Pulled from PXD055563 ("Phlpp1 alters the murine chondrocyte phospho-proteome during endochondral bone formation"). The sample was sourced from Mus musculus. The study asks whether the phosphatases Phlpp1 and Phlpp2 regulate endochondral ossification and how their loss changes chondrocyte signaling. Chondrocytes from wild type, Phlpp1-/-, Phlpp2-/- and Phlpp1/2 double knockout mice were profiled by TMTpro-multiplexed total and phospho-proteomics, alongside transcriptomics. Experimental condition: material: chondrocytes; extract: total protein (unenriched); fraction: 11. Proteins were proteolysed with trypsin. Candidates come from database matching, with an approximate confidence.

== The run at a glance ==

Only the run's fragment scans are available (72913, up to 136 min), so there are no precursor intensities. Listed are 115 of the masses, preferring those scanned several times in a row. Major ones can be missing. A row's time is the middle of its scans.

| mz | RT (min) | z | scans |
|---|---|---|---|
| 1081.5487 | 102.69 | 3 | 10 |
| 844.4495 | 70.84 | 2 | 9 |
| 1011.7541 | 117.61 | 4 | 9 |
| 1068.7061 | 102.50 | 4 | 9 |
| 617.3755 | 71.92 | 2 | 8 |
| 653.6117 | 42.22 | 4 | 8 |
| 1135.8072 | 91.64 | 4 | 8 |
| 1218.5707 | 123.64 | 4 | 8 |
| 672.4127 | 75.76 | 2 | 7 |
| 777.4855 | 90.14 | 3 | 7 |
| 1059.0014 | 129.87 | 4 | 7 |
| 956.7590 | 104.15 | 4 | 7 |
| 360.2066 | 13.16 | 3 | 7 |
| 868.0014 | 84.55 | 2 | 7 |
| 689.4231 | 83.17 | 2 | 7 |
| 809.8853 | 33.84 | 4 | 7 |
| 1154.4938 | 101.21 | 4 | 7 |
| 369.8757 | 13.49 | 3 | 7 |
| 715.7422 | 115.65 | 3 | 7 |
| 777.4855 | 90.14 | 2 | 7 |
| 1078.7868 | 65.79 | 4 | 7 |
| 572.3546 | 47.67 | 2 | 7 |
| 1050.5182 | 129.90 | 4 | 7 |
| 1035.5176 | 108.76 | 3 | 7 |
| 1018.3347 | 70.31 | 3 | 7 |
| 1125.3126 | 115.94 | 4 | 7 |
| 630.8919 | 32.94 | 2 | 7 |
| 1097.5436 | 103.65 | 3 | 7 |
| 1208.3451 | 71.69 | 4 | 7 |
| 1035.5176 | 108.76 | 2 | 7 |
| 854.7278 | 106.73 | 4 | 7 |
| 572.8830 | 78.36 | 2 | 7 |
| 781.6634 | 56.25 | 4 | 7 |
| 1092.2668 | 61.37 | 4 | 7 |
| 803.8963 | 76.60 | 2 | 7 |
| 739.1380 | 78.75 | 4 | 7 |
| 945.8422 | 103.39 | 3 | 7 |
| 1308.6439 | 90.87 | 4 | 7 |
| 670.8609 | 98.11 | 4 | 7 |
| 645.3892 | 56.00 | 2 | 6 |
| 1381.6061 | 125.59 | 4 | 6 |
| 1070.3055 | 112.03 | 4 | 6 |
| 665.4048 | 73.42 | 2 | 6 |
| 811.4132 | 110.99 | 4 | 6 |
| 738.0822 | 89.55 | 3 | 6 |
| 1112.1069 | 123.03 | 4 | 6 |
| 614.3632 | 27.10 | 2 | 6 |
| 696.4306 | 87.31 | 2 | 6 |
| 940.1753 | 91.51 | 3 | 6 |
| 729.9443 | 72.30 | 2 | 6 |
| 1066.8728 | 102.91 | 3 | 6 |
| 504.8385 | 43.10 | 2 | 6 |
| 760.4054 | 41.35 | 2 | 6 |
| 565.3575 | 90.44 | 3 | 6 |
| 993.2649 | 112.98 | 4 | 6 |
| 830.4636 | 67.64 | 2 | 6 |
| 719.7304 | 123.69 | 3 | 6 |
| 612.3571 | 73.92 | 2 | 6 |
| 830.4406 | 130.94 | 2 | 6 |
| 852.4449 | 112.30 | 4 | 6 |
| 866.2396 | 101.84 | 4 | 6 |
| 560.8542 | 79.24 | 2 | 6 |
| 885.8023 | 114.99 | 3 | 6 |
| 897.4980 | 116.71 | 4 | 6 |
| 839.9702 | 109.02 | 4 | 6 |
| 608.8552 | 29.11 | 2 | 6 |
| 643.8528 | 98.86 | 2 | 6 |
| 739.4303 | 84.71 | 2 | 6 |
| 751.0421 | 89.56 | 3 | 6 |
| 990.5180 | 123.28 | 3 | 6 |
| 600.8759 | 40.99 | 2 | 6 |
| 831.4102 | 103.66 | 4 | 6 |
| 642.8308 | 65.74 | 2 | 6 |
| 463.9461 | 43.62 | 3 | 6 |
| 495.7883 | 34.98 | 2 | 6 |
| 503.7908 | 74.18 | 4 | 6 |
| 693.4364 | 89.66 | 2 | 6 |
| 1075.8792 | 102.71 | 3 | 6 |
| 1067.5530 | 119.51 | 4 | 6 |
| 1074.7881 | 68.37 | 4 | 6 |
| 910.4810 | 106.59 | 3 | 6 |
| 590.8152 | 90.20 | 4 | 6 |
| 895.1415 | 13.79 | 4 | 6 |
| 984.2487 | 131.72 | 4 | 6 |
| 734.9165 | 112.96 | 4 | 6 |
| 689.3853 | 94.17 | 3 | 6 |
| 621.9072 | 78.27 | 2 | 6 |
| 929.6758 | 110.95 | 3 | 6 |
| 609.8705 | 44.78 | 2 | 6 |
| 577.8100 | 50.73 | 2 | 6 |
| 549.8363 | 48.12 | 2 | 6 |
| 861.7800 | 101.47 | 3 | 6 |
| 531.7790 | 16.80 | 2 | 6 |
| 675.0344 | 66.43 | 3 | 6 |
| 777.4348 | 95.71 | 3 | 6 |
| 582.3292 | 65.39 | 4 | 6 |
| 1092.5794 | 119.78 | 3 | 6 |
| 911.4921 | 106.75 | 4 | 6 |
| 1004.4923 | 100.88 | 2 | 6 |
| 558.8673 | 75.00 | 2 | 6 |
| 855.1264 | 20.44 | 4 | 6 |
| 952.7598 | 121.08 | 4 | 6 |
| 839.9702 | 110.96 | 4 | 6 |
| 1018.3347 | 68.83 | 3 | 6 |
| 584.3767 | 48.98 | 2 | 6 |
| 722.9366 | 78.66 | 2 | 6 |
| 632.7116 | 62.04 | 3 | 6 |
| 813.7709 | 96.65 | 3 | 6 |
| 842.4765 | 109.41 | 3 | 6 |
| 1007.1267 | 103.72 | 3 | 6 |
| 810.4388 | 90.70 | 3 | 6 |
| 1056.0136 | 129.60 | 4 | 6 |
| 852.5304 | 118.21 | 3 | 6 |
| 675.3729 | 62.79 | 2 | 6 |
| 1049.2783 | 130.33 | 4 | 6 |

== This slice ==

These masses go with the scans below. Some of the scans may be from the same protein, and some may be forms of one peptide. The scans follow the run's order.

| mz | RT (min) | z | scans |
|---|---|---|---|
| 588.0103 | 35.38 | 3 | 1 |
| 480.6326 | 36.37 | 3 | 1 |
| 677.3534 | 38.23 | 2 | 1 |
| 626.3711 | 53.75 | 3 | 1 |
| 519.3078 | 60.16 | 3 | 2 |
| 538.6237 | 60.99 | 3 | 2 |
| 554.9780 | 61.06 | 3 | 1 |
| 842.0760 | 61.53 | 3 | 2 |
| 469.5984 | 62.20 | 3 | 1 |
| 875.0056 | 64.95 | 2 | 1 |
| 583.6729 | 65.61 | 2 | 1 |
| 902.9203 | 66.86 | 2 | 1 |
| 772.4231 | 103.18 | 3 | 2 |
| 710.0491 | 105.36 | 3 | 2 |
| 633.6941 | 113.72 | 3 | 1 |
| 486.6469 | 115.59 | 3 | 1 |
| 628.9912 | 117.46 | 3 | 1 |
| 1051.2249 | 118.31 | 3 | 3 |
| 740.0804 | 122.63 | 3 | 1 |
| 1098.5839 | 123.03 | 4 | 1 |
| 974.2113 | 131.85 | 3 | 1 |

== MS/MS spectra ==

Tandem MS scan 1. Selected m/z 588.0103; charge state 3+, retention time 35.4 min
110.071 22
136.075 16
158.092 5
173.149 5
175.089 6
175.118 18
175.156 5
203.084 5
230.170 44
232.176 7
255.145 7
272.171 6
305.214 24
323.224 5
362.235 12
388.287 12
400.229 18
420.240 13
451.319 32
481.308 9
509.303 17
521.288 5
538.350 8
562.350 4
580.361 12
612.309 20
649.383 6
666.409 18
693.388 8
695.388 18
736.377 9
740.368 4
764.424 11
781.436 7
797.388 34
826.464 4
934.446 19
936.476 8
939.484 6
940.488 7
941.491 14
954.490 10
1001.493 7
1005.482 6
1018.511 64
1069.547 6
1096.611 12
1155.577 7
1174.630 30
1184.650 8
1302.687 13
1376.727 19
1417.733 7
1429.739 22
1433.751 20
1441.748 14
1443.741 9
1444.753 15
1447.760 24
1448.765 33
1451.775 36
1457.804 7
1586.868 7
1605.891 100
Match: [TMTpro]-DEK[TMTpro]DQSK[TMTpro]
Match probability: 0.90
Runners-up: none found
Protein: Heterochromatin protein 1-binding protein 3 (Hp1bp3, Q3TEA8)
Peak annotations:
451.32 → y1 +K[TMTpro]
538.35 → y2 +S
666.41 → y3 +Q
781.44 → y4 +D
420.24 → b1 +[TMTpro]-D
1096.61 → b4 +EK[TMTpro]D
649.38 → y3-NH3
521.29 → a2
305.21 → cleaved tag

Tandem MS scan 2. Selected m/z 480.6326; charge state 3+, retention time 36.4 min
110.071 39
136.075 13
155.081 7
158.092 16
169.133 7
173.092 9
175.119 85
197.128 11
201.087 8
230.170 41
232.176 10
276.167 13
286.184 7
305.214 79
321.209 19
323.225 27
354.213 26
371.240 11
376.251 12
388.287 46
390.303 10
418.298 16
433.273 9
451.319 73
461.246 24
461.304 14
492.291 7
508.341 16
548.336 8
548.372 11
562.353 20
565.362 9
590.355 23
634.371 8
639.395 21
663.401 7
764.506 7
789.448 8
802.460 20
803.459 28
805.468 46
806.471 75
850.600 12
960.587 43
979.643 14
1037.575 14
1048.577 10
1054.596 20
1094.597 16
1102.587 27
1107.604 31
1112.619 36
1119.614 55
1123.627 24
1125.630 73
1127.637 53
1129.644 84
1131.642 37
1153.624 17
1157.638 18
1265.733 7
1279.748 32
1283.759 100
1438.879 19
Match: [TMTpro]-IK[TMTpro]EQSAR
Match probability: 0.90
Runners-up: none found
Protein: Serine/threonine-protein kinase mTOR (Mtor, Q9JLN9)
Peak annotations:
175.12 → y1 +R
461.25 → y4 +QSA
418.30 → b1 +[TMTpro]-I
850.60 → b2 +K[TMTpro]
979.64 → b3 +E
158.09 → y1-NH3
390.30 → a1
305.21 → cleaved tag

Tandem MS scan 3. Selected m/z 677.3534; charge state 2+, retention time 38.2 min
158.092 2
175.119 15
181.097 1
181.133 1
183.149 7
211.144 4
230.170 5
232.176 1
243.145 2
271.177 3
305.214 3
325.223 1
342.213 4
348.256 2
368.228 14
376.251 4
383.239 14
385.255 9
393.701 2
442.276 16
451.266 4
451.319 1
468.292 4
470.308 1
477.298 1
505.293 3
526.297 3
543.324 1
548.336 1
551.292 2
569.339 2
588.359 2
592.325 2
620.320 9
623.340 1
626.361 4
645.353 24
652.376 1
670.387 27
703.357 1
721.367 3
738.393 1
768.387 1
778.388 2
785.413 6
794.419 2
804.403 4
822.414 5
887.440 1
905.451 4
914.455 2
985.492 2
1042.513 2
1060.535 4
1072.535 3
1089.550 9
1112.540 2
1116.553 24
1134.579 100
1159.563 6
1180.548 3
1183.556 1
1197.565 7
Match: [TMTpro]-AEDTTM[Oxidation]PIR
Match probability: 0.99
Runners-up: none found
Protein: Heterochromatin protein 1-binding protein 3 (Hp1bp3, Q3TEA8)
Peak annotations:
175.12 → y1 +R
385.26 → y3 +PI
376.25 → b1 +[TMTpro]-A
505.29 → b2 +E
620.32 → b3 +D
721.37 → b4 +T
822.41 → b5 +T
158.09 → y1-NH3
271.18 → y2-NH3
368.23 → y3-NH3
468.29 → y4-CH4SO
569.34 → y5-CH4SO
670.39 → y6-CH4SO
785.41 → y7-CH4SO
914.46 → y8-CH4SO
703.36 → b4-H2O
804.40 → b5-H2O
905.45 → b6-CH4SO
348.26 → a1
477.30 → a2
592.33 → a3
794.42 → a5
645.35 → precursor-CH4SO 2+
305.21 → cleaved tag

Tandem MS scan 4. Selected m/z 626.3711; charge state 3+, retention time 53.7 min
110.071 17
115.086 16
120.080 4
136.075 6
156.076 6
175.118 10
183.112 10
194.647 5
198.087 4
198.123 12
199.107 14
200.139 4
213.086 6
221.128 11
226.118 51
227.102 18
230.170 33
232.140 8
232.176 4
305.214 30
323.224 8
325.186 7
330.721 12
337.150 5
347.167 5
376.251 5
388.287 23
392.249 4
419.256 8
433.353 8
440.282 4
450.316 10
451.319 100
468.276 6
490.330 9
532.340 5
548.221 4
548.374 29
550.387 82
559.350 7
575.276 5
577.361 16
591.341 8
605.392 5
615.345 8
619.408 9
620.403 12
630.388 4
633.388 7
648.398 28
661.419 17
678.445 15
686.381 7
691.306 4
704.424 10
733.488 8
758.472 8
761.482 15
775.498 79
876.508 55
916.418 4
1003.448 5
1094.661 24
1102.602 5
Match: K[TMTpro]GSALDPEPQVK[TMTpro]
Match probability: 0.90
Runners-up: [TMTpro]-KGSALDPEPQVK[TMTpro] 0.10
Too few site-determining ions to place the modification firmly.
Protein: Heterochromatin protein 1-binding protein 3 (Hp1bp3, Q3TEA8)
Peak annotations, assuming the first:
451.32 → y1 +K[TMTpro]
550.39 → y2 +V
678.45 → y3 +Q
775.50 → y4 +P
490.33 → b2 +K[TMTpro]G
577.36 → b3 +S
648.40 → b4 +A
761.48 → b5 +L
876.51 → b6 +D
1102.60 → b8 +PE
661.42 → y3-NH3
758.47 → y4-NH3
559.35 → b3-H2O
630.39 → b4-H2O
620.40 → a4
733.49 → a5
198.12 → internal PQ-CO
199.11 → internal PE-CO
213.09 → internal DP
226.12 → internal PQ
227.10 → internal PE
325.19 → internal PQV
305.21 → cleaved tag

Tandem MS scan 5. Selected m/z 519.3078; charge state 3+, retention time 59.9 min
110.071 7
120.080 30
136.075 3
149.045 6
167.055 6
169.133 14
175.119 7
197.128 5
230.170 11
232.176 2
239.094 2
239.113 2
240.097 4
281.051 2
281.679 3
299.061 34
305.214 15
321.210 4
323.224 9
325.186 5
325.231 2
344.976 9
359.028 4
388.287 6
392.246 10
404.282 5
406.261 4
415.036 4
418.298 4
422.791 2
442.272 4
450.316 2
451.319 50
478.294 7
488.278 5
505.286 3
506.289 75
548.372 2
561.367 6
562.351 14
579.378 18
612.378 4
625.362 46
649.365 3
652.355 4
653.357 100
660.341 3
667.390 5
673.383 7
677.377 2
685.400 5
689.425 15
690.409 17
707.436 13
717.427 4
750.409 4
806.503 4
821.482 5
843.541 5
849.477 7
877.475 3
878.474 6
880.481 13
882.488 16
Match: [TMTpro]-SNFPVQQK[TMTpro]
Match probability: 0.99
Runners-up: none found
Protein: Trifunctional purine biosynthetic protein adenosine-3 (Gart, Q64737)
Peak annotations:
451.32 → y1 +K[TMTpro]
579.38 → y2 +Q
707.44 → y3 +Q
806.50 → y4 +V
392.25 → b1 +[TMTpro]-S
506.29 → b2 +N
653.36 → b3 +F
750.41 → b4 +P
849.48 → b5 +V
561.37 → y2-H2O
562.35 → y2-NH3
281.68 → y2-NH3 2+
689.43 → y3-H2O
690.41 → y3-NH3
488.28 → b2-H2O
478.29 → a2
625.36 → a3
821.48 → a5
169.13 → internal PV-CO
197.13 → internal PV
325.19 → internal PVQ
120.08 → imm. F
305.21 → cleaved tag

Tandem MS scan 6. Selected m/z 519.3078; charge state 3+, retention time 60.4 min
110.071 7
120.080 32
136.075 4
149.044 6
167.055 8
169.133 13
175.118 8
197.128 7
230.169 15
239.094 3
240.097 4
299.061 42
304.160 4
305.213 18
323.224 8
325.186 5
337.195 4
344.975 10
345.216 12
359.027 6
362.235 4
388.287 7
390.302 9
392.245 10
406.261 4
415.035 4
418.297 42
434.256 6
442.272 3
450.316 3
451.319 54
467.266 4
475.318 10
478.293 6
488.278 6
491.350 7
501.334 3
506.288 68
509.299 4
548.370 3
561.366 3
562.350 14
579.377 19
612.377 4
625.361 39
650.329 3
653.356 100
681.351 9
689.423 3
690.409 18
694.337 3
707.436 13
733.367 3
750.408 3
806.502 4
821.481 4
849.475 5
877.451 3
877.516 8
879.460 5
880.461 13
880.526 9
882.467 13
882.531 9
The same precursor as scan 5. Shared peaks include that scan's b2, b3, b4, b5, y1, y2, y3 and y4.
Match: [TMTpro]-SNFPVQQK[TMTpro]
Match probability: 0.99
Runners-up: none found
Protein: Trifunctional purine biosynthetic protein adenosine-3 (Gart, Q64737)
Peak annotations:
451.32 → y1 +K[TMTpro]
579.38 → y2 +Q
707.44 → y3 +Q
806.50 → y4 +V
392.25 → b1 +[TMTpro]-S
506.29 → b2 +N
653.36 → b3 +F
750.41 → b4 +P
849.48 → b5 +V
561.37 → y2-H2O
562.35 → y2-NH3
689.42 → y3-H2O
690.41 → y3-NH3
488.28 → b2-H2O
478.29 → a2
625.36 → a3
821.48 → a5
169.13 → internal PV-CO
197.13 → internal PV
325.19 → internal PVQ
120.08 → imm. F
305.21 → cleaved tag

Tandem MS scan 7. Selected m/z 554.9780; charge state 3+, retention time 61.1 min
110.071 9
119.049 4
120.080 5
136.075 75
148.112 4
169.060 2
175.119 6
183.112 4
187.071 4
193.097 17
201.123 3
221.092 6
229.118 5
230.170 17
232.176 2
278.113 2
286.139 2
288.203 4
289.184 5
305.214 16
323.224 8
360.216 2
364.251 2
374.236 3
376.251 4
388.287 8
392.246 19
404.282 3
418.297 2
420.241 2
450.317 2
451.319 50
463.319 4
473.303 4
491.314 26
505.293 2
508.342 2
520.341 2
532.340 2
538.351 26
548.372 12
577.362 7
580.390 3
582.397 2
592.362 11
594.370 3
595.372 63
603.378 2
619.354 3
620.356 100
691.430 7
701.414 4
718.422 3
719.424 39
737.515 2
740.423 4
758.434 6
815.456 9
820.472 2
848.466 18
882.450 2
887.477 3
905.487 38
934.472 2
Match: [TMTpro]-SVEVEGYGSK[TMTpro]
Match probability: 0.99
Runners-up: none found
Protein: ATP-dependent RNA helicase DHX30 (Dhx30, Q99PU8)
Peak annotations:
451.32 → y1 +K[TMTpro]
538.35 → y2 +S
595.37 → y3 +G
758.43 → y4 +Y
815.46 → y5 +G
392.25 → b1 +[TMTpro]-S
491.31 → b2 +V
620.36 → b3 +E
719.42 → b4 +V
848.47 → b5 +E
905.49 → b6 +G
520.34 → y2-H2O
577.36 → y3-H2O
289.18 → y3-H2O 2+
740.42 → y4-H2O
473.30 → b2-H2O
701.41 → b4-H2O
887.48 → b6-H2O
364.25 → a1
463.32 → a2
592.36 → a3
691.43 → a4
820.47 → a5
169.06 → internal EG-H2O
187.07 → internal EG
193.10 → internal GY-CO
201.12 → internal VE-CO
221.09 → internal GY
229.12 → internal VE
278.11 → internal GYG
286.14 → internal VEG
136.08 → imm. Y
305.21 → cleaved tag

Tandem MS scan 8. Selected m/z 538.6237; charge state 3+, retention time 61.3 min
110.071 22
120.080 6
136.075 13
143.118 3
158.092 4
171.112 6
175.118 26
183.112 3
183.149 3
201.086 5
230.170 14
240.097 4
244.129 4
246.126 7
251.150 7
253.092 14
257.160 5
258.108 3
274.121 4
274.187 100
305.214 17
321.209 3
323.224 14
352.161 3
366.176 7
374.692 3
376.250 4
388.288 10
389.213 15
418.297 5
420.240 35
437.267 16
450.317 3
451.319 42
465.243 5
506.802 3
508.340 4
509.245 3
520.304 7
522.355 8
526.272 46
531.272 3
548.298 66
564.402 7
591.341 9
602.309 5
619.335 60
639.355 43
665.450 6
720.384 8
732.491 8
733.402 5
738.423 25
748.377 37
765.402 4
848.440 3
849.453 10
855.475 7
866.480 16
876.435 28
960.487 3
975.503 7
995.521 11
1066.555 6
Match: [TMTpro]-DQAEQVLHDVR
Match probability: 0.99
Runners-up: none found
Protein: Trifunctional purine biosynthetic protein adenosine-3 (Gart, Q64737)
Peak annotations:
175.12 → y1 +R
274.19 → y2 +V
389.21 → y3 +D
526.27 → y4 +H
639.36 → y5 +L
738.42 → y6 +V
866.48 → y7 +Q
995.52 → y8 +E
1066.56 → y9 +A
420.24 → b1 +[TMTpro]-D
548.30 → b2 +Q
619.34 → b3 +A
748.38 → b4 +E
876.44 → b5 +Q
975.50 → b6 +V
158.09 → y1-NH3
257.16 → y2-NH3
509.25 → y4-NH3
849.45 → y7-NH3
531.27 → b2-NH3
602.31 → b3-NH3
520.30 → a2
591.34 → a3
720.38 → a4
848.44 → a5
201.09 → internal AE
240.10 → internal EQ-H2O
251.15 → internal LH
253.09 → internal HD
258.11 → internal EQ
352.16 → internal HDV
366.18 → internal LHD
465.24 → internal VLHD
110.07 → imm. H
305.21 → cleaved tag

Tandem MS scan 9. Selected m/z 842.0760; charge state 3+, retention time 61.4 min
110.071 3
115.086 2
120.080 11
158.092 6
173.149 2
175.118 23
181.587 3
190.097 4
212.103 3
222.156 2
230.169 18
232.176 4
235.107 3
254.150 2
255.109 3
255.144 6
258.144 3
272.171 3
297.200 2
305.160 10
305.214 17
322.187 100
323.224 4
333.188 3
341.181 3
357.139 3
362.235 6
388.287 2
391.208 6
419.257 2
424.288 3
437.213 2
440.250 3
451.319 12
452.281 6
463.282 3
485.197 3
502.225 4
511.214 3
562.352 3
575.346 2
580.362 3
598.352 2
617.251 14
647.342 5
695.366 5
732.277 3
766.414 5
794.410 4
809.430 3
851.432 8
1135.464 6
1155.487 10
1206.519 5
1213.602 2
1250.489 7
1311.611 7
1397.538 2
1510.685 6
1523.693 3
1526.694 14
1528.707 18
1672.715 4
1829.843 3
Match: [TMTpro]-FQN[Deamidated]DRTEDEQFNDEK[TMTpro]
Match probability: 0.80
Runners-up: another sequence or form 0.20
Protein: Calcium-binding protein 39 (Cab39, Q06138), if the peptide is right
Peak annotations:
451.32 → y1 +K[TMTpro]
580.36 → y2 +E
809.43 → y4 +ND
1213.60 → y7 +EQF
452.28 → b1 +[TMTpro]-F
695.37 → b3 +QN[Deamidated]
1311.61 → b8
562.35 → y2-H2O
424.29 → a1
120.08 → imm. F
305.21 → cleaved tag

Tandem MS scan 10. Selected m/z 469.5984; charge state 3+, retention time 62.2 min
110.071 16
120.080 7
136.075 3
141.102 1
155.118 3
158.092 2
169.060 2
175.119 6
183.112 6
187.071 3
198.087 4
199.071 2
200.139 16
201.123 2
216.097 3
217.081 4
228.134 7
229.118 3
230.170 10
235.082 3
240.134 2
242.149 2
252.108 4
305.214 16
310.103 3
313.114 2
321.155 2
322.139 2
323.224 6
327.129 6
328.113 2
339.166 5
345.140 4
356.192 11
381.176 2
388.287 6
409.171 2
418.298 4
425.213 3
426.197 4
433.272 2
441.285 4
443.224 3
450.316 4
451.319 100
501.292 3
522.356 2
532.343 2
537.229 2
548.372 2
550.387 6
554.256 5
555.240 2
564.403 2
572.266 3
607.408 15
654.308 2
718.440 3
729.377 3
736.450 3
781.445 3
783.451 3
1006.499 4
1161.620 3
Match: NLQSEVEGVK[TMTpro]
Match probability: 0.99
Runners-up: none found
Protein: Vesicle-associated membrane protein 8 (Vamp8, O70404)
Peak annotations:
451.32 → y1 +K[TMTpro]
550.39 → y2 +V
607.41 → y3 +G
736.45 → y4 +E
228.13 → b2 +NL
356.19 → b3 +Q
443.22 → b4 +S
572.27 → b5 +E
718.44 → y4-H2O
339.17 → b3-NH3
425.21 → b4-H2O
426.20 → b4-NH3
554.26 → b5-H2O
555.24 → b5-NH3
654.31 → b6-NH3
200.14 → a2
169.06 → internal EG-H2O
187.07 → internal EG
198.09 → internal QS-H2O
199.07 → internal SE-H2O
201.12 → internal EV-CO
216.10 → internal QS
217.08 → internal SE
229.12 → internal EV
242.15 → internal LQ
327.13 → internal QSE-H2O
345.14 → internal QSE
305.21 → cleaved tag

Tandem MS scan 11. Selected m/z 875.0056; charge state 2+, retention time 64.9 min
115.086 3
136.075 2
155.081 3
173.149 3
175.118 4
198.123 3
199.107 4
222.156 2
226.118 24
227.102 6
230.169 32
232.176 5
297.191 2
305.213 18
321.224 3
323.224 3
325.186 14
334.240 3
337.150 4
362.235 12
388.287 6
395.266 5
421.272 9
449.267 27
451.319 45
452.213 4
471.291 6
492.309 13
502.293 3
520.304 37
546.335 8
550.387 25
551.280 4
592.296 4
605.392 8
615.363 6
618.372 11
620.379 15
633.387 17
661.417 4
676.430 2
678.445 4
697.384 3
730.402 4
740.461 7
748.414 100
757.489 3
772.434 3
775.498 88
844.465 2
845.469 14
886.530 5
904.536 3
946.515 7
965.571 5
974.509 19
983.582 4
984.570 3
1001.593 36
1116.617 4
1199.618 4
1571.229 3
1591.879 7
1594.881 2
Relative to scan 4, this peptide measures about 128.09 Da lighter. Shared peaks include that scan's y1, y2, y3 and y4. Shifted by that mass: scan 4's b2 to 362.24 (b1 here), b3 to 449.27 (b2 here), b4 to 520.30 (b3 here), b5 to 633.39 (b4 here), b6 to 748.41 (b5 here).
Match: [TMTpro]-GSALDPEPQVK[TMTpro]
Match probability: 0.99
Runners-up: none found
Protein: Heterochromatin protein 1-binding protein 3 (Hp1bp3, Q3TEA8)
Peak annotations:
451.32 → y1 +K[TMTpro]
550.39 → y2 +V
678.45 → y3 +Q
775.50 → y4 +P
904.54 → y5 +E
1001.59 → y6 +P
1116.62 → y7 +D
362.24 → b1 +[TMTpro]-G
449.27 → b2 +S
520.30 → b3 +A
633.39 → b4 +L
748.41 → b5 +D
845.47 → b6 +P
974.51 → b7 +E
1199.62 → b9 +PQ
661.42 → y3-NH3
757.49 → y4-H2O
886.53 → y5-H2O
983.58 → y6-H2O
984.57 → y6-NH3
502.29 → b3-H2O
730.40 → b5-H2O
334.24 → a1
421.27 → a2
492.31 → a3
605.39 → a4
946.52 → a7
198.12 → internal PQ-CO
199.11 → internal PE-CO
226.12 → internal PQ
227.10 → internal PE
325.19 → internal PQV
452.21 → internal PEPQ
551.28 → internal PEPQV
305.21 → cleaved tag

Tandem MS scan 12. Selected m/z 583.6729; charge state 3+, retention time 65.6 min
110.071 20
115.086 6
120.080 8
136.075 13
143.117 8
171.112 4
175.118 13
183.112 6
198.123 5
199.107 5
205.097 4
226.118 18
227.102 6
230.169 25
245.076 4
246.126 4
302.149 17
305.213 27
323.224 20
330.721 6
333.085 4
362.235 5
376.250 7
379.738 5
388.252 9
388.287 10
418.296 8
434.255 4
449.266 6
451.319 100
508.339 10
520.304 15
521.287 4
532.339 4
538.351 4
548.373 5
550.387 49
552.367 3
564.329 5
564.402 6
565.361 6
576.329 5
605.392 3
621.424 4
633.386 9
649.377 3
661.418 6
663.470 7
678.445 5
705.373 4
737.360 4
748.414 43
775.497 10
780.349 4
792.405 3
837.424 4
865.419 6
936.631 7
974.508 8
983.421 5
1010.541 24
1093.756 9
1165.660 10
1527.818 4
Same neutral mass as scan 11, at another charge. The peaks in common include that scan's b3, b4, b5, b7, y1, y2, y3 and y4.
Match: [TMTpro]-GSALDPEPQVK[TMTpro]
Match probability: 0.99
Runners-up: none found
Protein: Heterochromatin protein 1-binding protein 3 (Hp1bp3, Q3TEA8)
Peak annotations:
451.32 → y1 +K[TMTpro]
550.39 → y2 +V
678.45 → y3 +Q
775.50 → y4 +P
388.25 → y4 2+
362.24 → b1 +[TMTpro]-G
449.27 → b2 +S
520.30 → b3 +A
633.39 → b4 +L
748.41 → b5 +D
974.51 → b7 +PE
661.42 → y3-NH3
379.74 → y4-NH3 2+
605.39 → a4
198.12 → internal PQ-CO
199.11 → internal PE-CO
226.12 → internal PQ
227.10 → internal PE
305.21 → cleaved tag

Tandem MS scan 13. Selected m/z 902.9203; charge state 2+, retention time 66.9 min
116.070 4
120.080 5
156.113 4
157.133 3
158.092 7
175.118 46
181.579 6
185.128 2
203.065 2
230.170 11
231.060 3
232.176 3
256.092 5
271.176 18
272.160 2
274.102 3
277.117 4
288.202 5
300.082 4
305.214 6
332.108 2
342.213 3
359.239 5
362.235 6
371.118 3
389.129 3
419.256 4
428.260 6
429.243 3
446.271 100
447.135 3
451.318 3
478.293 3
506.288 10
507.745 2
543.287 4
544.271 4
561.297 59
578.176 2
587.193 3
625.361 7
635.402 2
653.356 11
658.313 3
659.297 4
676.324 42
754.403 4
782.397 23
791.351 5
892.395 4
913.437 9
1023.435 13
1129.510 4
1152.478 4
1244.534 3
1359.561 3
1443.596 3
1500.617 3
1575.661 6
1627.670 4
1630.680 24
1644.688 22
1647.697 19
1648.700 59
Match: [TMTpro]-GGSFEMTDDDSAIR
Match probability: 0.99
Runners-up: none found
Protein: ATP-dependent RNA helicase DHX30 (Dhx30, Q99PU8)
Peak annotations:
175.12 → y1 +R
288.20 → y2 +I
359.24 → y3 +A
446.27 → y4 +S
561.30 → y5 +D
676.32 → y6 +D
791.35 → y7 +D
892.40 → y8 +T
1023.44 → y9 +M
1152.48 → y10 +E
1443.60 → y13 +GSF
362.24 → b1 +[TMTpro]-G
419.26 → b2 +G
506.29 → b3 +S
653.36 → b4 +F
782.40 → b5 +E
913.44 → b6 +M
1129.51 → b8 +TD
1244.53 → b9 +D
1359.56 → b10 +D
158.09 → y1-NH3
271.18 → y2-NH3
342.21 → y3-NH3
428.26 → y4-H2O
429.24 → y4-NH3
543.29 → y5-H2O
544.27 → y5-NH3
658.31 → y6-H2O
659.30 → y6-NH3
478.29 → a3
625.36 → a4
754.40 → a5
157.13 → internal AI-CO
185.13 → internal AI
203.07 → internal DS
231.06 → internal DD
256.09 → internal DSA-H2O
272.16 → internal SAI
274.10 → internal DSA
277.12 → internal FE
332.11 → internal TDD
389.13 → internal DDSA
447.14 → internal TDDD
120.08 → imm. F
305.21 → cleaved tag

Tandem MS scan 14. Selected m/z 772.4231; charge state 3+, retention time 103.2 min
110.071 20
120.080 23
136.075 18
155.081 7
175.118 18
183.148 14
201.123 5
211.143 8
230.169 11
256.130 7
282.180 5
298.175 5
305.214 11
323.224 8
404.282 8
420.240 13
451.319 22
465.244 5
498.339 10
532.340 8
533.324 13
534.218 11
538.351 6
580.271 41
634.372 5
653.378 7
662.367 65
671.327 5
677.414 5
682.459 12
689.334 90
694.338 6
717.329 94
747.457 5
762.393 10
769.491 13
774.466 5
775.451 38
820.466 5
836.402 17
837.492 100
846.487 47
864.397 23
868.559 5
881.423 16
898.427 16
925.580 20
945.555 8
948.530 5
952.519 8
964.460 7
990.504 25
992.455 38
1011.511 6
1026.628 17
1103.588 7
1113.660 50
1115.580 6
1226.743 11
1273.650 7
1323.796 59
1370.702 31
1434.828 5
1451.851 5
Match: [TMTpro]-DLELAVPGTYDPNQPIIR
Match probability: 0.99
Runners-up: none found
Protein: Serine/threonine-protein kinase mTOR (Mtor, Q9JLN9)
Peak annotations:
175.12 → y1 +R
498.34 → y4 +PII
837.49 → y7 +PNQ
952.52 → y8 +D
1115.58 → y9 +Y
1273.65 → y11 +GT
1370.70 → y12 +P
420.24 → b1 +[TMTpro]-D
533.32 → b2 +L
662.37 → b3 +E
775.45 → b4 +L
846.49 → b5 +A
945.56 → b6 +V
820.47 → y7-NH3
762.39 → y14-NH3 2+
634.37 → a3
747.46 → a4
256.13 → internal PGT
534.22 → internal PGTYD
136.08 → imm. Y
305.21 → cleaved tag

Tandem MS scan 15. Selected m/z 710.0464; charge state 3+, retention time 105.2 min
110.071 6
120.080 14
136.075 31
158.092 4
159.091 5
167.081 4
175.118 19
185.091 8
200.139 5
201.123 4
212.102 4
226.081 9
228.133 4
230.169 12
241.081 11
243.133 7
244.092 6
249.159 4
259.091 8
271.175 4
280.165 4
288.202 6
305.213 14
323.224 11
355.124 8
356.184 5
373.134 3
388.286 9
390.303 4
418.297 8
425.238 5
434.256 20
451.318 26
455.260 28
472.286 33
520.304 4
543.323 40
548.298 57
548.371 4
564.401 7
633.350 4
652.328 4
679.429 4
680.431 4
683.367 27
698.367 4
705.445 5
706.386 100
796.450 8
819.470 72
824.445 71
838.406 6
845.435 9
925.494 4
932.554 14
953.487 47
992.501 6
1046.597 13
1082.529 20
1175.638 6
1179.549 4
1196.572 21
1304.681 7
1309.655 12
Match: [TMTpro]-ENYLEENLLYAPSLR
Match probability: 0.99
Runners-up: none found
Protein: ATP-dependent RNA helicase DHX30 (Dhx30, Q99PU8)
Peak annotations:
175.12 → y1 +R
288.20 → y2 +L
472.29 → y4 +PS
543.32 → y5 +A
706.39 → y6 +Y
819.47 → y7 +L
932.55 → y8 +L
1046.60 → y9 +N
1175.64 → y10 +E
1304.68 → y11 +E
434.26 → b1 +[TMTpro]-E
548.30 → b2 +N
824.45 → b4 +YL
953.49 → b5 +E
1082.53 → b6 +E
1196.57 → b7 +N
1309.66 → b8 +L
158.09 → y1-NH3
271.18 → y2-NH3
455.26 → y4-NH3
228.13 → y4-NH3 2+
1179.55 → b7-NH3
520.30 → a2
683.37 → a3
796.45 → a4
925.49 → a5
167.08 → internal PS-H2O
185.09 → internal PS
201.12 → internal SL
226.08 → internal EN-H2O
241.08 → internal EE-H2O
243.13 → internal LE
244.09 → internal EN
259.09 → internal EE
355.12 → internal EEN-H2O
373.13 → internal EEN
136.08 → imm. Y
305.21 → cleaved tag

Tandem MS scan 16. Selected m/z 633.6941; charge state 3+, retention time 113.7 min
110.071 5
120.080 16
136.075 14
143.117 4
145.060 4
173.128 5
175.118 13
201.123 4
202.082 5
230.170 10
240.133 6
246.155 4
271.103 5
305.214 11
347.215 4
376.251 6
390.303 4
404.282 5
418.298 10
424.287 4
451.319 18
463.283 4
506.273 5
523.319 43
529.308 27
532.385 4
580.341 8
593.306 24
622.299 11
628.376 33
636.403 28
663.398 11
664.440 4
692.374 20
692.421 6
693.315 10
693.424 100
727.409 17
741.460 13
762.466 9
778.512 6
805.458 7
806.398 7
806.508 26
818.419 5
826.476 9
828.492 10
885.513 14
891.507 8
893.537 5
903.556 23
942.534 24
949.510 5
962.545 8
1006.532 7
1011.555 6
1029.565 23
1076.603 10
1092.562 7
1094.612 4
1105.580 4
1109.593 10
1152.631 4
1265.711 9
Match: [TMTpro]-FALGLSGGSLVSM[Oxidation]LAR
Match probability: 0.99
Runners-up: none found
Protein: 6-phosphogluconolactonase (Pgls, Q9CQ60)
Peak annotations:
175.12 → y1 +R
246.16 → y2 +A
506.27 → y4 +M[Oxidation]L
593.31 → y5 +S
692.37 → y6 +V
805.46 → y7 +L
949.51 → y9 +GS
1006.53 → y10 +G
523.32 → b2 +[TMTpro]-FA
636.40 → b3 +L
693.42 → b4 +G
806.51 → b5 +L
893.54 → b6 +S
1094.61 → b9 +GGS
529.31 → y5-CH4SO
628.38 → y6-CH4SO
741.46 → y7-CH4SO
828.49 → y8-CH4SO
885.51 → y9-CH4SO
942.53 → y10-CH4SO
1029.57 → y11-CH4SO
1076.60 → b9-H2O
424.29 → a1
778.51 → a5
145.06 → internal SG
173.13 → internal LS-CO
201.12 → internal LS
202.08 → internal SGG
120.08 → imm. F
305.21 → cleaved tag

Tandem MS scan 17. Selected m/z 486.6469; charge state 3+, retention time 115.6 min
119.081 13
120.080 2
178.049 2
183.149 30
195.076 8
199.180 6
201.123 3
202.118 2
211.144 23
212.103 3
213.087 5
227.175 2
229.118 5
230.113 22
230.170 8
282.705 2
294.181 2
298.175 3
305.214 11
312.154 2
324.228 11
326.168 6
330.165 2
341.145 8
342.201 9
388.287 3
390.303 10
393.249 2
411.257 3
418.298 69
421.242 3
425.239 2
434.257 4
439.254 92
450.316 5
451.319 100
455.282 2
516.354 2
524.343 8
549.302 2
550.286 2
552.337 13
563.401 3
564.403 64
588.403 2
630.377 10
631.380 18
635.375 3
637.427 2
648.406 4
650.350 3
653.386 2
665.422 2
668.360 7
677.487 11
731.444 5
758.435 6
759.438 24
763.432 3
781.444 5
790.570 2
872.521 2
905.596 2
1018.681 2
Match: TQPILDILLK[TMTpro]
Match probability: 0.99
Runners-up: none found
Protein: Calcium-binding protein 39 (Cab39, Q06138)
Peak annotations:
451.32 → y1 +K[TMTpro]
564.40 → y2 +L
282.71 → y2 2+
677.49 → y3 +L
790.57 → y4 +I
905.60 → y5 +D
1018.68 → y6 +L
230.11 → b2 +TQ
668.36 → b6
781.44 → b7 +I
212.10 → b2-H2O
213.09 → b2-NH3
650.35 → b6-H2O
763.43 → b7-H2O
202.12 → a2
324.23 → internal PIL
342.20 → internal ILD
439.25 → internal PILD
455.28 → internal ILDI
552.34 → internal PILDI
665.42 → internal PILDIL
305.21 → cleaved tag

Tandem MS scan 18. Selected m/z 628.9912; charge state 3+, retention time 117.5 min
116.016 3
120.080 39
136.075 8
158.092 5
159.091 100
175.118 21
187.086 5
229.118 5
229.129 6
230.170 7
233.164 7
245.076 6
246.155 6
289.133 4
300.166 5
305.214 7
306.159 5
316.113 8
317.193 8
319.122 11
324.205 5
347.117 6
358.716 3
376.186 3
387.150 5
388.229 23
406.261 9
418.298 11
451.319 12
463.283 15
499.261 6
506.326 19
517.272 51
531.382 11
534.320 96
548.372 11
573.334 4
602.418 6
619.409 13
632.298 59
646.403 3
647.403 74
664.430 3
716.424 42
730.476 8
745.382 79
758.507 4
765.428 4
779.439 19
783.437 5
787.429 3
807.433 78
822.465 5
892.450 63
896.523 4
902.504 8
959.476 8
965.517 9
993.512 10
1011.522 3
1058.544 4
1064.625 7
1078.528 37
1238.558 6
Match: [TMTpro]-TGALC[Carbamidomethyl]WFLDEAAAR
Match probability: 0.99
Runners-up: none found
Protein: 6-phosphogluconolactonase (Pgls, Q9CQ60)
Peak annotations:
175.12 → y1 +R
246.16 → y2 +A
317.19 → y3 +A
388.23 → y4 +A
517.27 → y5 +E
632.30 → y6 +D
745.38 → y7 +L
892.45 → y8 +F
1078.53 → y9 +W
1238.56 → y10 +C[Carbamidomethyl]
406.26 → b1 +[TMTpro]-T
463.28 → b2 +G
534.32 → b3 +A
647.40 → b4 +L
807.43 → b5 +C[Carbamidomethyl]
993.51 → b6 +W
158.09 → y1-NH3
229.13 → y2-NH3
300.17 → y3-NH3
499.26 → y5-H2O
506.33 → a3
619.41 → a4
779.44 → a5
965.52 → a6
229.12 → internal LD
245.08 → internal DE
316.11 → internal DEA
319.12 → internal C[Carbamidomethyl]W-CO
347.12 → internal C[Carbamidomethyl]W
376.19 → internal FLD
387.15 → internal DEAA
120.08 → imm. F
159.09 → imm. W
305.21 → cleaved tag
Probable second peptide in the scan: [TMTpro]-ILAQVVGDVDTSLPR, 3+, precursor 629.70. Ions: b2 531.38, y5 573.33, b3 602.42, b4 730.48, y7 787.43, y9 959.48, y10 1058.54

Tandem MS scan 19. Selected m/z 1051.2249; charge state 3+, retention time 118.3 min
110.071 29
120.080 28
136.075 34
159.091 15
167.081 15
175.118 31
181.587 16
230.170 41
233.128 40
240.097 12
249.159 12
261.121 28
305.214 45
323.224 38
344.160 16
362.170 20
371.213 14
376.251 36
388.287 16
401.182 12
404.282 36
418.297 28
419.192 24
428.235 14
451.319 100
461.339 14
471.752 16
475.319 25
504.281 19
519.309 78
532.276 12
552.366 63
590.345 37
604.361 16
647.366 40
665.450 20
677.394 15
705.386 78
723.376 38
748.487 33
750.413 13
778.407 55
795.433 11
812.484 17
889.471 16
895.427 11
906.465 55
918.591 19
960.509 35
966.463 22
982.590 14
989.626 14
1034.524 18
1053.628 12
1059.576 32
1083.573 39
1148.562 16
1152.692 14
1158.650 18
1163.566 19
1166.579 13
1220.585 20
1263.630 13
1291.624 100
Match: [TMTpro]-AVDGMQQEGAPYTGILYAGIM[Oxidation]LTK[TMTpro]
Match probability: 0.99
Runners-up: none found
Protein: Trifunctional purine biosynthetic protein adenosine-3 (Gart, Q64737)
Peak annotations:
451.32 → y1 +K[TMTpro]
552.37 → y2 +T
665.45 → y3 +L
812.48 → y4 +M[Oxidation]
982.59 → y6 +GI
1053.63 → y7 +A
1059.58 → y17 2+
376.25 → b1 +[TMTpro]-A
475.32 → b2 +V
590.35 → b3 +D
647.37 → b4 +G
778.41 → b5 +M
906.47 → b6 +Q
1034.52 → b7 +Q
1163.57 → b8 +E
1220.59 → b9 +G
1291.62 → b10 +A
748.49 → y4-CH4SO
918.59 → y6-CH4SO
989.63 → y7-CH4SO
1152.69 → y8-CH4SO
750.41 → a5
1263.63 → a10
344.16 → internal PYT-H2O
362.17 → internal PYT
419.19 → internal PYTG
532.28 → internal PYTGI
136.08 → imm. Y
305.21 → cleaved tag

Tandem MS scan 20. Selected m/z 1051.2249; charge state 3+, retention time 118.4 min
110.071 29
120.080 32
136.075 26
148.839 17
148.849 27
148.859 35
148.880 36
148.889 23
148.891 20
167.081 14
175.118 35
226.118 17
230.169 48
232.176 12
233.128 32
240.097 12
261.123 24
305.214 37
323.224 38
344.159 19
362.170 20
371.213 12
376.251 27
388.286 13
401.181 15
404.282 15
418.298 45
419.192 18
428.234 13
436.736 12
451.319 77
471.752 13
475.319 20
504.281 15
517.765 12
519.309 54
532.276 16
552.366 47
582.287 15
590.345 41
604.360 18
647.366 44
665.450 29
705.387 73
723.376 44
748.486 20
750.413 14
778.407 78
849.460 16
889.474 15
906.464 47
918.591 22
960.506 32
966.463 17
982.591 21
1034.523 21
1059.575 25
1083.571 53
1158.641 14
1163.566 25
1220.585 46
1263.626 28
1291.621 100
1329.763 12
Same precursor as scan 19 and at about the same time. The peaks in common include scan 19's b8, b9, b10, y1, y2, y3, y6 and y17 2+.
Match: [TMTpro]-AVDGMQQEGAPYTGILYAGIM[Oxidation]LTK[TMTpro]
Match probability: 0.99
Runners-up: none found
Protein: Trifunctional purine biosynthetic protein adenosine-3 (Gart, Q64737)
Peak annotations:
451.32 → y1 +K[TMTpro]
552.37 → y2 +T
665.45 → y3 +L
982.59 → y6 +GIM[Oxidation]
1329.76 → y9 +LYA
1059.58 → y17 2+
376.25 → b1 +[TMTpro]-A
475.32 → b2 +V
590.35 → b3 +D
647.37 → b4 +G
778.41 → b5 +M
906.46 → b6 +Q
1034.52 → b7 +Q
1163.57 → b8 +E
1220.59 → b9 +G
1291.62 → b10 +A
748.49 → y4-CH4SO
918.59 → y6-CH4SO
750.41 → a5
1263.63 → a10
226.12 → internal GAP
344.16 → internal PYT-H2O
362.17 → internal PYT
419.19 → internal PYTG
532.28 → internal PYTGI
136.08 → imm. Y
305.21 → cleaved tag

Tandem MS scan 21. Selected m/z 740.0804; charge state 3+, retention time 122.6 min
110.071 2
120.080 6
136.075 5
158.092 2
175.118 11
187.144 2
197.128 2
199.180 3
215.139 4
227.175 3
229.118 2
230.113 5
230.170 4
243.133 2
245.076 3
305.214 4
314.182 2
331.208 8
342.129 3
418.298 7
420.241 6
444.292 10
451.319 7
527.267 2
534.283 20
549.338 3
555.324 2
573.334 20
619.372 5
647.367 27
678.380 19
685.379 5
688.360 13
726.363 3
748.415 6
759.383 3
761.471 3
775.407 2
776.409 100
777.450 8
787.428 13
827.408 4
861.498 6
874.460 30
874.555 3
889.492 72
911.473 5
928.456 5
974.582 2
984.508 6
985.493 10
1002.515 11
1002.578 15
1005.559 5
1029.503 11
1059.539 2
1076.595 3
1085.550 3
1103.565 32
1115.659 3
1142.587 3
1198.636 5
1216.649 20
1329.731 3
Match: [TMTpro]-DNLELILTQSVDEIGVR
Match probability: 0.99
Runners-up: none found
Protein: Large ribosomal subunit protein bL9m (Mrpl9, Q99N94)
Peak annotations:
175.12 → y1 +R
331.21 → y3 +GV
444.29 → y4 +I
573.33 → y5 +E
688.36 → y6 +D
787.43 → y7 +V
874.46 → y8 +S
1002.52 → y9 +Q
1103.57 → y10 +T
1216.65 → y11 +L
1329.73 → y12 +I
420.24 → b1 +[TMTpro]-D
534.28 → b2 +N
647.37 → b3 +L
776.41 → b4 +E
889.49 → b5 +L
1002.58 → b6 +I
1115.66 → b7 +L
158.09 → y1-NH3
314.18 → y3-NH3
555.32 → y5-H2O
984.51 → y9-H2O
985.49 → y9-NH3
1085.55 → y10-H2O
1198.64 → y11-H2O
759.38 → b4-NH3
619.37 → a3
748.42 → a4
861.50 → a5
974.58 → a6
187.14 → internal LT-CO
197.13 → internal LT-H2O
199.18 → internal LI-CO
215.14 → internal LT
227.18 → internal LI
230.11 → internal TQ
243.13 → internal LE
245.08 → internal DE
305.21 → cleaved tag
Probable second peptide in the scan: [TMTpro]-IMEVIDAITTTAQSHQR, 3+, precursor 740.07. Ions: y4 527.27, b2 549.34, b3 678.38, y6 726.36, b4 777.45, y7 827.41, y8 928.46, b6 1005.56, y9 1029.50, b7 1076.60, y10 1142.59

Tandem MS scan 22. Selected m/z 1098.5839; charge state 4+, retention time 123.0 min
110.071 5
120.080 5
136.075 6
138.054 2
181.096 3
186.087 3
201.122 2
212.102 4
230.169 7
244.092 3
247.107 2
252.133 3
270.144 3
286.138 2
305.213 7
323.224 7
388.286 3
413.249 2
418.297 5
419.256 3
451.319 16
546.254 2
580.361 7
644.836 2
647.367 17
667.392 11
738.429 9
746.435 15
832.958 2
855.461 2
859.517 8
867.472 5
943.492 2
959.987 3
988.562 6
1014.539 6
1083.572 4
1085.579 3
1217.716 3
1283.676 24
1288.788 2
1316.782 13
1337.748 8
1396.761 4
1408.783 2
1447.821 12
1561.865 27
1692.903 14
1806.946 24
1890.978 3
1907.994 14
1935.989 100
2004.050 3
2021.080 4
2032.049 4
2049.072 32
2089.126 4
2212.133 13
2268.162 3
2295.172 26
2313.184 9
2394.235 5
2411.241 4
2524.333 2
Match: [TMTpro]-LGTIRPSSTVMNMNEIYTVLGQGEVLPTAFEASEK[TMTpro]
Match probability: 0.99
Runners-up: none found
Protein: Tubulointerstitial nephritis antigen-like (Tinagl1, Q99JR5)
Peak annotations:
451.32 → y1 +K[TMTpro]
580.36 → y2 +E
667.39 → y3 +S
738.43 → y4 +A
867.47 → y5 +E
1014.54 → y6 +F
1085.58 → y7 +A
1283.68 → y9 +PT
1396.76 → y10 +L
418.30 → b1 +[TMTpro]-L
1217.72 → b9
1316.78 → b10 +V
1447.82 → b11 +M
1561.87 → b12 +N
1692.90 → b13 +M
1806.95 → b14 +N
1935.99 → b15 +E
2049.07 → b16 +I
2212.13 → b17 +Y
2313.18 → b18 +T
959.99 → b15-NH3 2+
2032.05 → b16-NH3
2295.17 → b18-H2O
2394.24 → b19-H2O
1288.79 → a10
1907.99 → a15
2021.08 → a16
186.09 → internal GQ
201.12 → internal TV
244.09 → internal NE
252.13 → internal PTA-H2O
270.14 → internal PTA
286.14 → internal GEV
546.25 → internal PTAFE
120.08 → imm. F
136.08 → imm. Y
305.21 → cleaved tag

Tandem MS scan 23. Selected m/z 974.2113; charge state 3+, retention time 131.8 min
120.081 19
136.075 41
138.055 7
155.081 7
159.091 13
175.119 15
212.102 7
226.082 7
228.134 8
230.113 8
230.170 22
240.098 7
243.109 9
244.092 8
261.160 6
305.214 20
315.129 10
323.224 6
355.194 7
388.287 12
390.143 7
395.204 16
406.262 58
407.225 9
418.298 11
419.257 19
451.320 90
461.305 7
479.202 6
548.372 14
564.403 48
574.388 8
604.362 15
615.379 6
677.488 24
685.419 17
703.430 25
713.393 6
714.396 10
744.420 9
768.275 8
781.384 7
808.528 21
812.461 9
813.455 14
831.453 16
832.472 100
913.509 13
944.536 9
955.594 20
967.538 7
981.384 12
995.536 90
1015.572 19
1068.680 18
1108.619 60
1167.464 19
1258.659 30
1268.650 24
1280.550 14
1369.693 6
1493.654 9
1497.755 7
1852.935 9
Match: [TMTpro]-TPTVEYIC[Carbamidomethyl]TQQNILFMLLK[TMTpro]
Match probability: 0.99
Runners-up: none found
Protein: Calcium-binding protein 39 (Cab39, Q06138)
Peak annotations:
451.32 → y1 +K[TMTpro]
564.40 → y2 +L
677.49 → y3 +L
808.53 → y4 +M
955.59 → y5 +F
1068.68 → y6 +L
406.26 → b1 +[TMTpro]-T
604.36 → b3 +PT
703.43 → b4 +V
832.47 → b5 +E
995.54 → b6 +Y
1108.62 → b7 +I
1268.65 → b8 +C[Carbamidomethyl]
1369.69 → b9 +T
1497.76 → b10 +Q
1852.94 → b13 +QNI
685.42 → b4-H2O
967.54 → a6
212.10 → internal TQ-H2O
228.13 → internal NI
230.11 → internal TQ
243.11 → internal QN
261.16 → internal LF
390.14 → internal C[Carbamidomethyl]TQ
120.08 → imm. F
136.08 → imm. Y
305.21 → cleaved tag

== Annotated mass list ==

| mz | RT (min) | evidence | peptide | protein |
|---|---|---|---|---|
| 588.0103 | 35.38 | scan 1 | [TMTpro]-DEK[TMTpro]DQSK[TMTpro] | Hp1bp3 |
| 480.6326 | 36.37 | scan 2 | [TMTpro]-IK[TMTpro]EQSAR | Mtor |
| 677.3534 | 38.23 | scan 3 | [TMTpro]-AEDTTM[Oxidation]PIR | Hp1bp3 |
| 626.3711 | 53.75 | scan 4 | K[TMTpro]GSALDPEPQVK[TMTpro] (site uncertain) | Hp1bp3 |
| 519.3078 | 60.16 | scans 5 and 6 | [TMTpro]-SNFPVQQK[TMTpro] | Gart |
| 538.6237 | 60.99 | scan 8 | [TMTpro]-DQAEQVLHDVR | Gart |
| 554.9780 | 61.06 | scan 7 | [TMTpro]-SVEVEGYGSK[TMTpro] | Dhx30 |
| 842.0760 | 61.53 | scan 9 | [TMTpro]-FQN[Deamidated]DRTEDEQFNDEK[TMTpro] (uncertain) | Cab39, if the peptide is right |
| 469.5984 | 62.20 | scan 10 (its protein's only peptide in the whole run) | NLQSEVEGVK[TMTpro] | Vamp8 (rests on one peptide) |
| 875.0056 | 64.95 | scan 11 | [TMTpro]-GSALDPEPQVK[TMTpro] | Hp1bp3 |
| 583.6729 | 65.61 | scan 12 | [TMTpro]-GSALDPEPQVK[TMTpro] | Hp1bp3 |
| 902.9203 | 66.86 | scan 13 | [TMTpro]-GGSFEMTDDDSAIR | Dhx30 |
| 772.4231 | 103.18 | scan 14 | [TMTpro]-DLELAVPGTYDPNQPIIR | Mtor |
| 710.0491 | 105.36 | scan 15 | [TMTpro]-ENYLEENLLYAPSLR | Dhx30 |
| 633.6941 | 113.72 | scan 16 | [TMTpro]-FALGLSGGSLVSM[Oxidation]LAR | Pgls |
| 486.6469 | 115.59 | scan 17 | TQPILDILLK[TMTpro] | Cab39 |
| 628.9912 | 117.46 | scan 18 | [TMTpro]-TGALC[Carbamidomethyl]WFLDEAAAR | Pgls |
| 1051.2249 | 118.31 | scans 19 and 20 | [TMTpro]-AVDGMQQEGAPYTGILYAGIM[Oxidation]LTK[TMTpro] | Gart |
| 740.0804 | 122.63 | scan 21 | [TMTpro]-DNLELILTQSVDEIGVR | Mrpl9 |
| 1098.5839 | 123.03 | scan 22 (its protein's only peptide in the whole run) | [TMTpro]-LGTIRPSSTVMNMNEIYTVLGQGEVLPTAFEASEK[TMTpro] | Tinagl1 (rests on one peptide) |
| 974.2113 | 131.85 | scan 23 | [TMTpro]-TPTVEYIC[Carbamidomethyl]TQQNILFMLLK[TMTpro] | Cab39 |

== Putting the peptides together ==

- Scans 1, 3, 4, 11 and 12: 4 peptides of Heterochromatin protein 1-binding protein 3 (Hp1bp3, Q3TEA8). These scans cover residues 34-42, 119-125 and 247-258 of its 554 residues.
- Scans 2 and 14: 2 peptides of Serine/threonine-protein kinase mTOR (Mtor, Q9JLN9). These scans cover residues 749-755 and 2135-2152 of its 2549 residues.
- Scans 5, 6, 8, 19 and 20: 3 peptides of Trifunctional purine biosynthetic protein adenosine-3 (Gart, Q64737). These scans cover residues 258-281, 744-754 and 799-806 of its 1010 residues.
- Scans 7, 13 and 15: 3 peptides of ATP-dependent RNA helicase DHX30 (Dhx30, Q99PU8). These scans cover residues 119-128, 247-260 and 982-996 of its 1217 residues.
- Scans 16 and 18: 2 peptides of 6-phosphogluconolactonase (Pgls, Q9CQ60). These scans cover residues 41-56 and 232-245 of its 257 residues.
- Scans 17 and 23: 2 peptides of Calcium-binding protein 39 (Cab39, Q06138). These scans cover residues 114-132 and 288-297 of its 341 residues. Scan 9 may belong here too.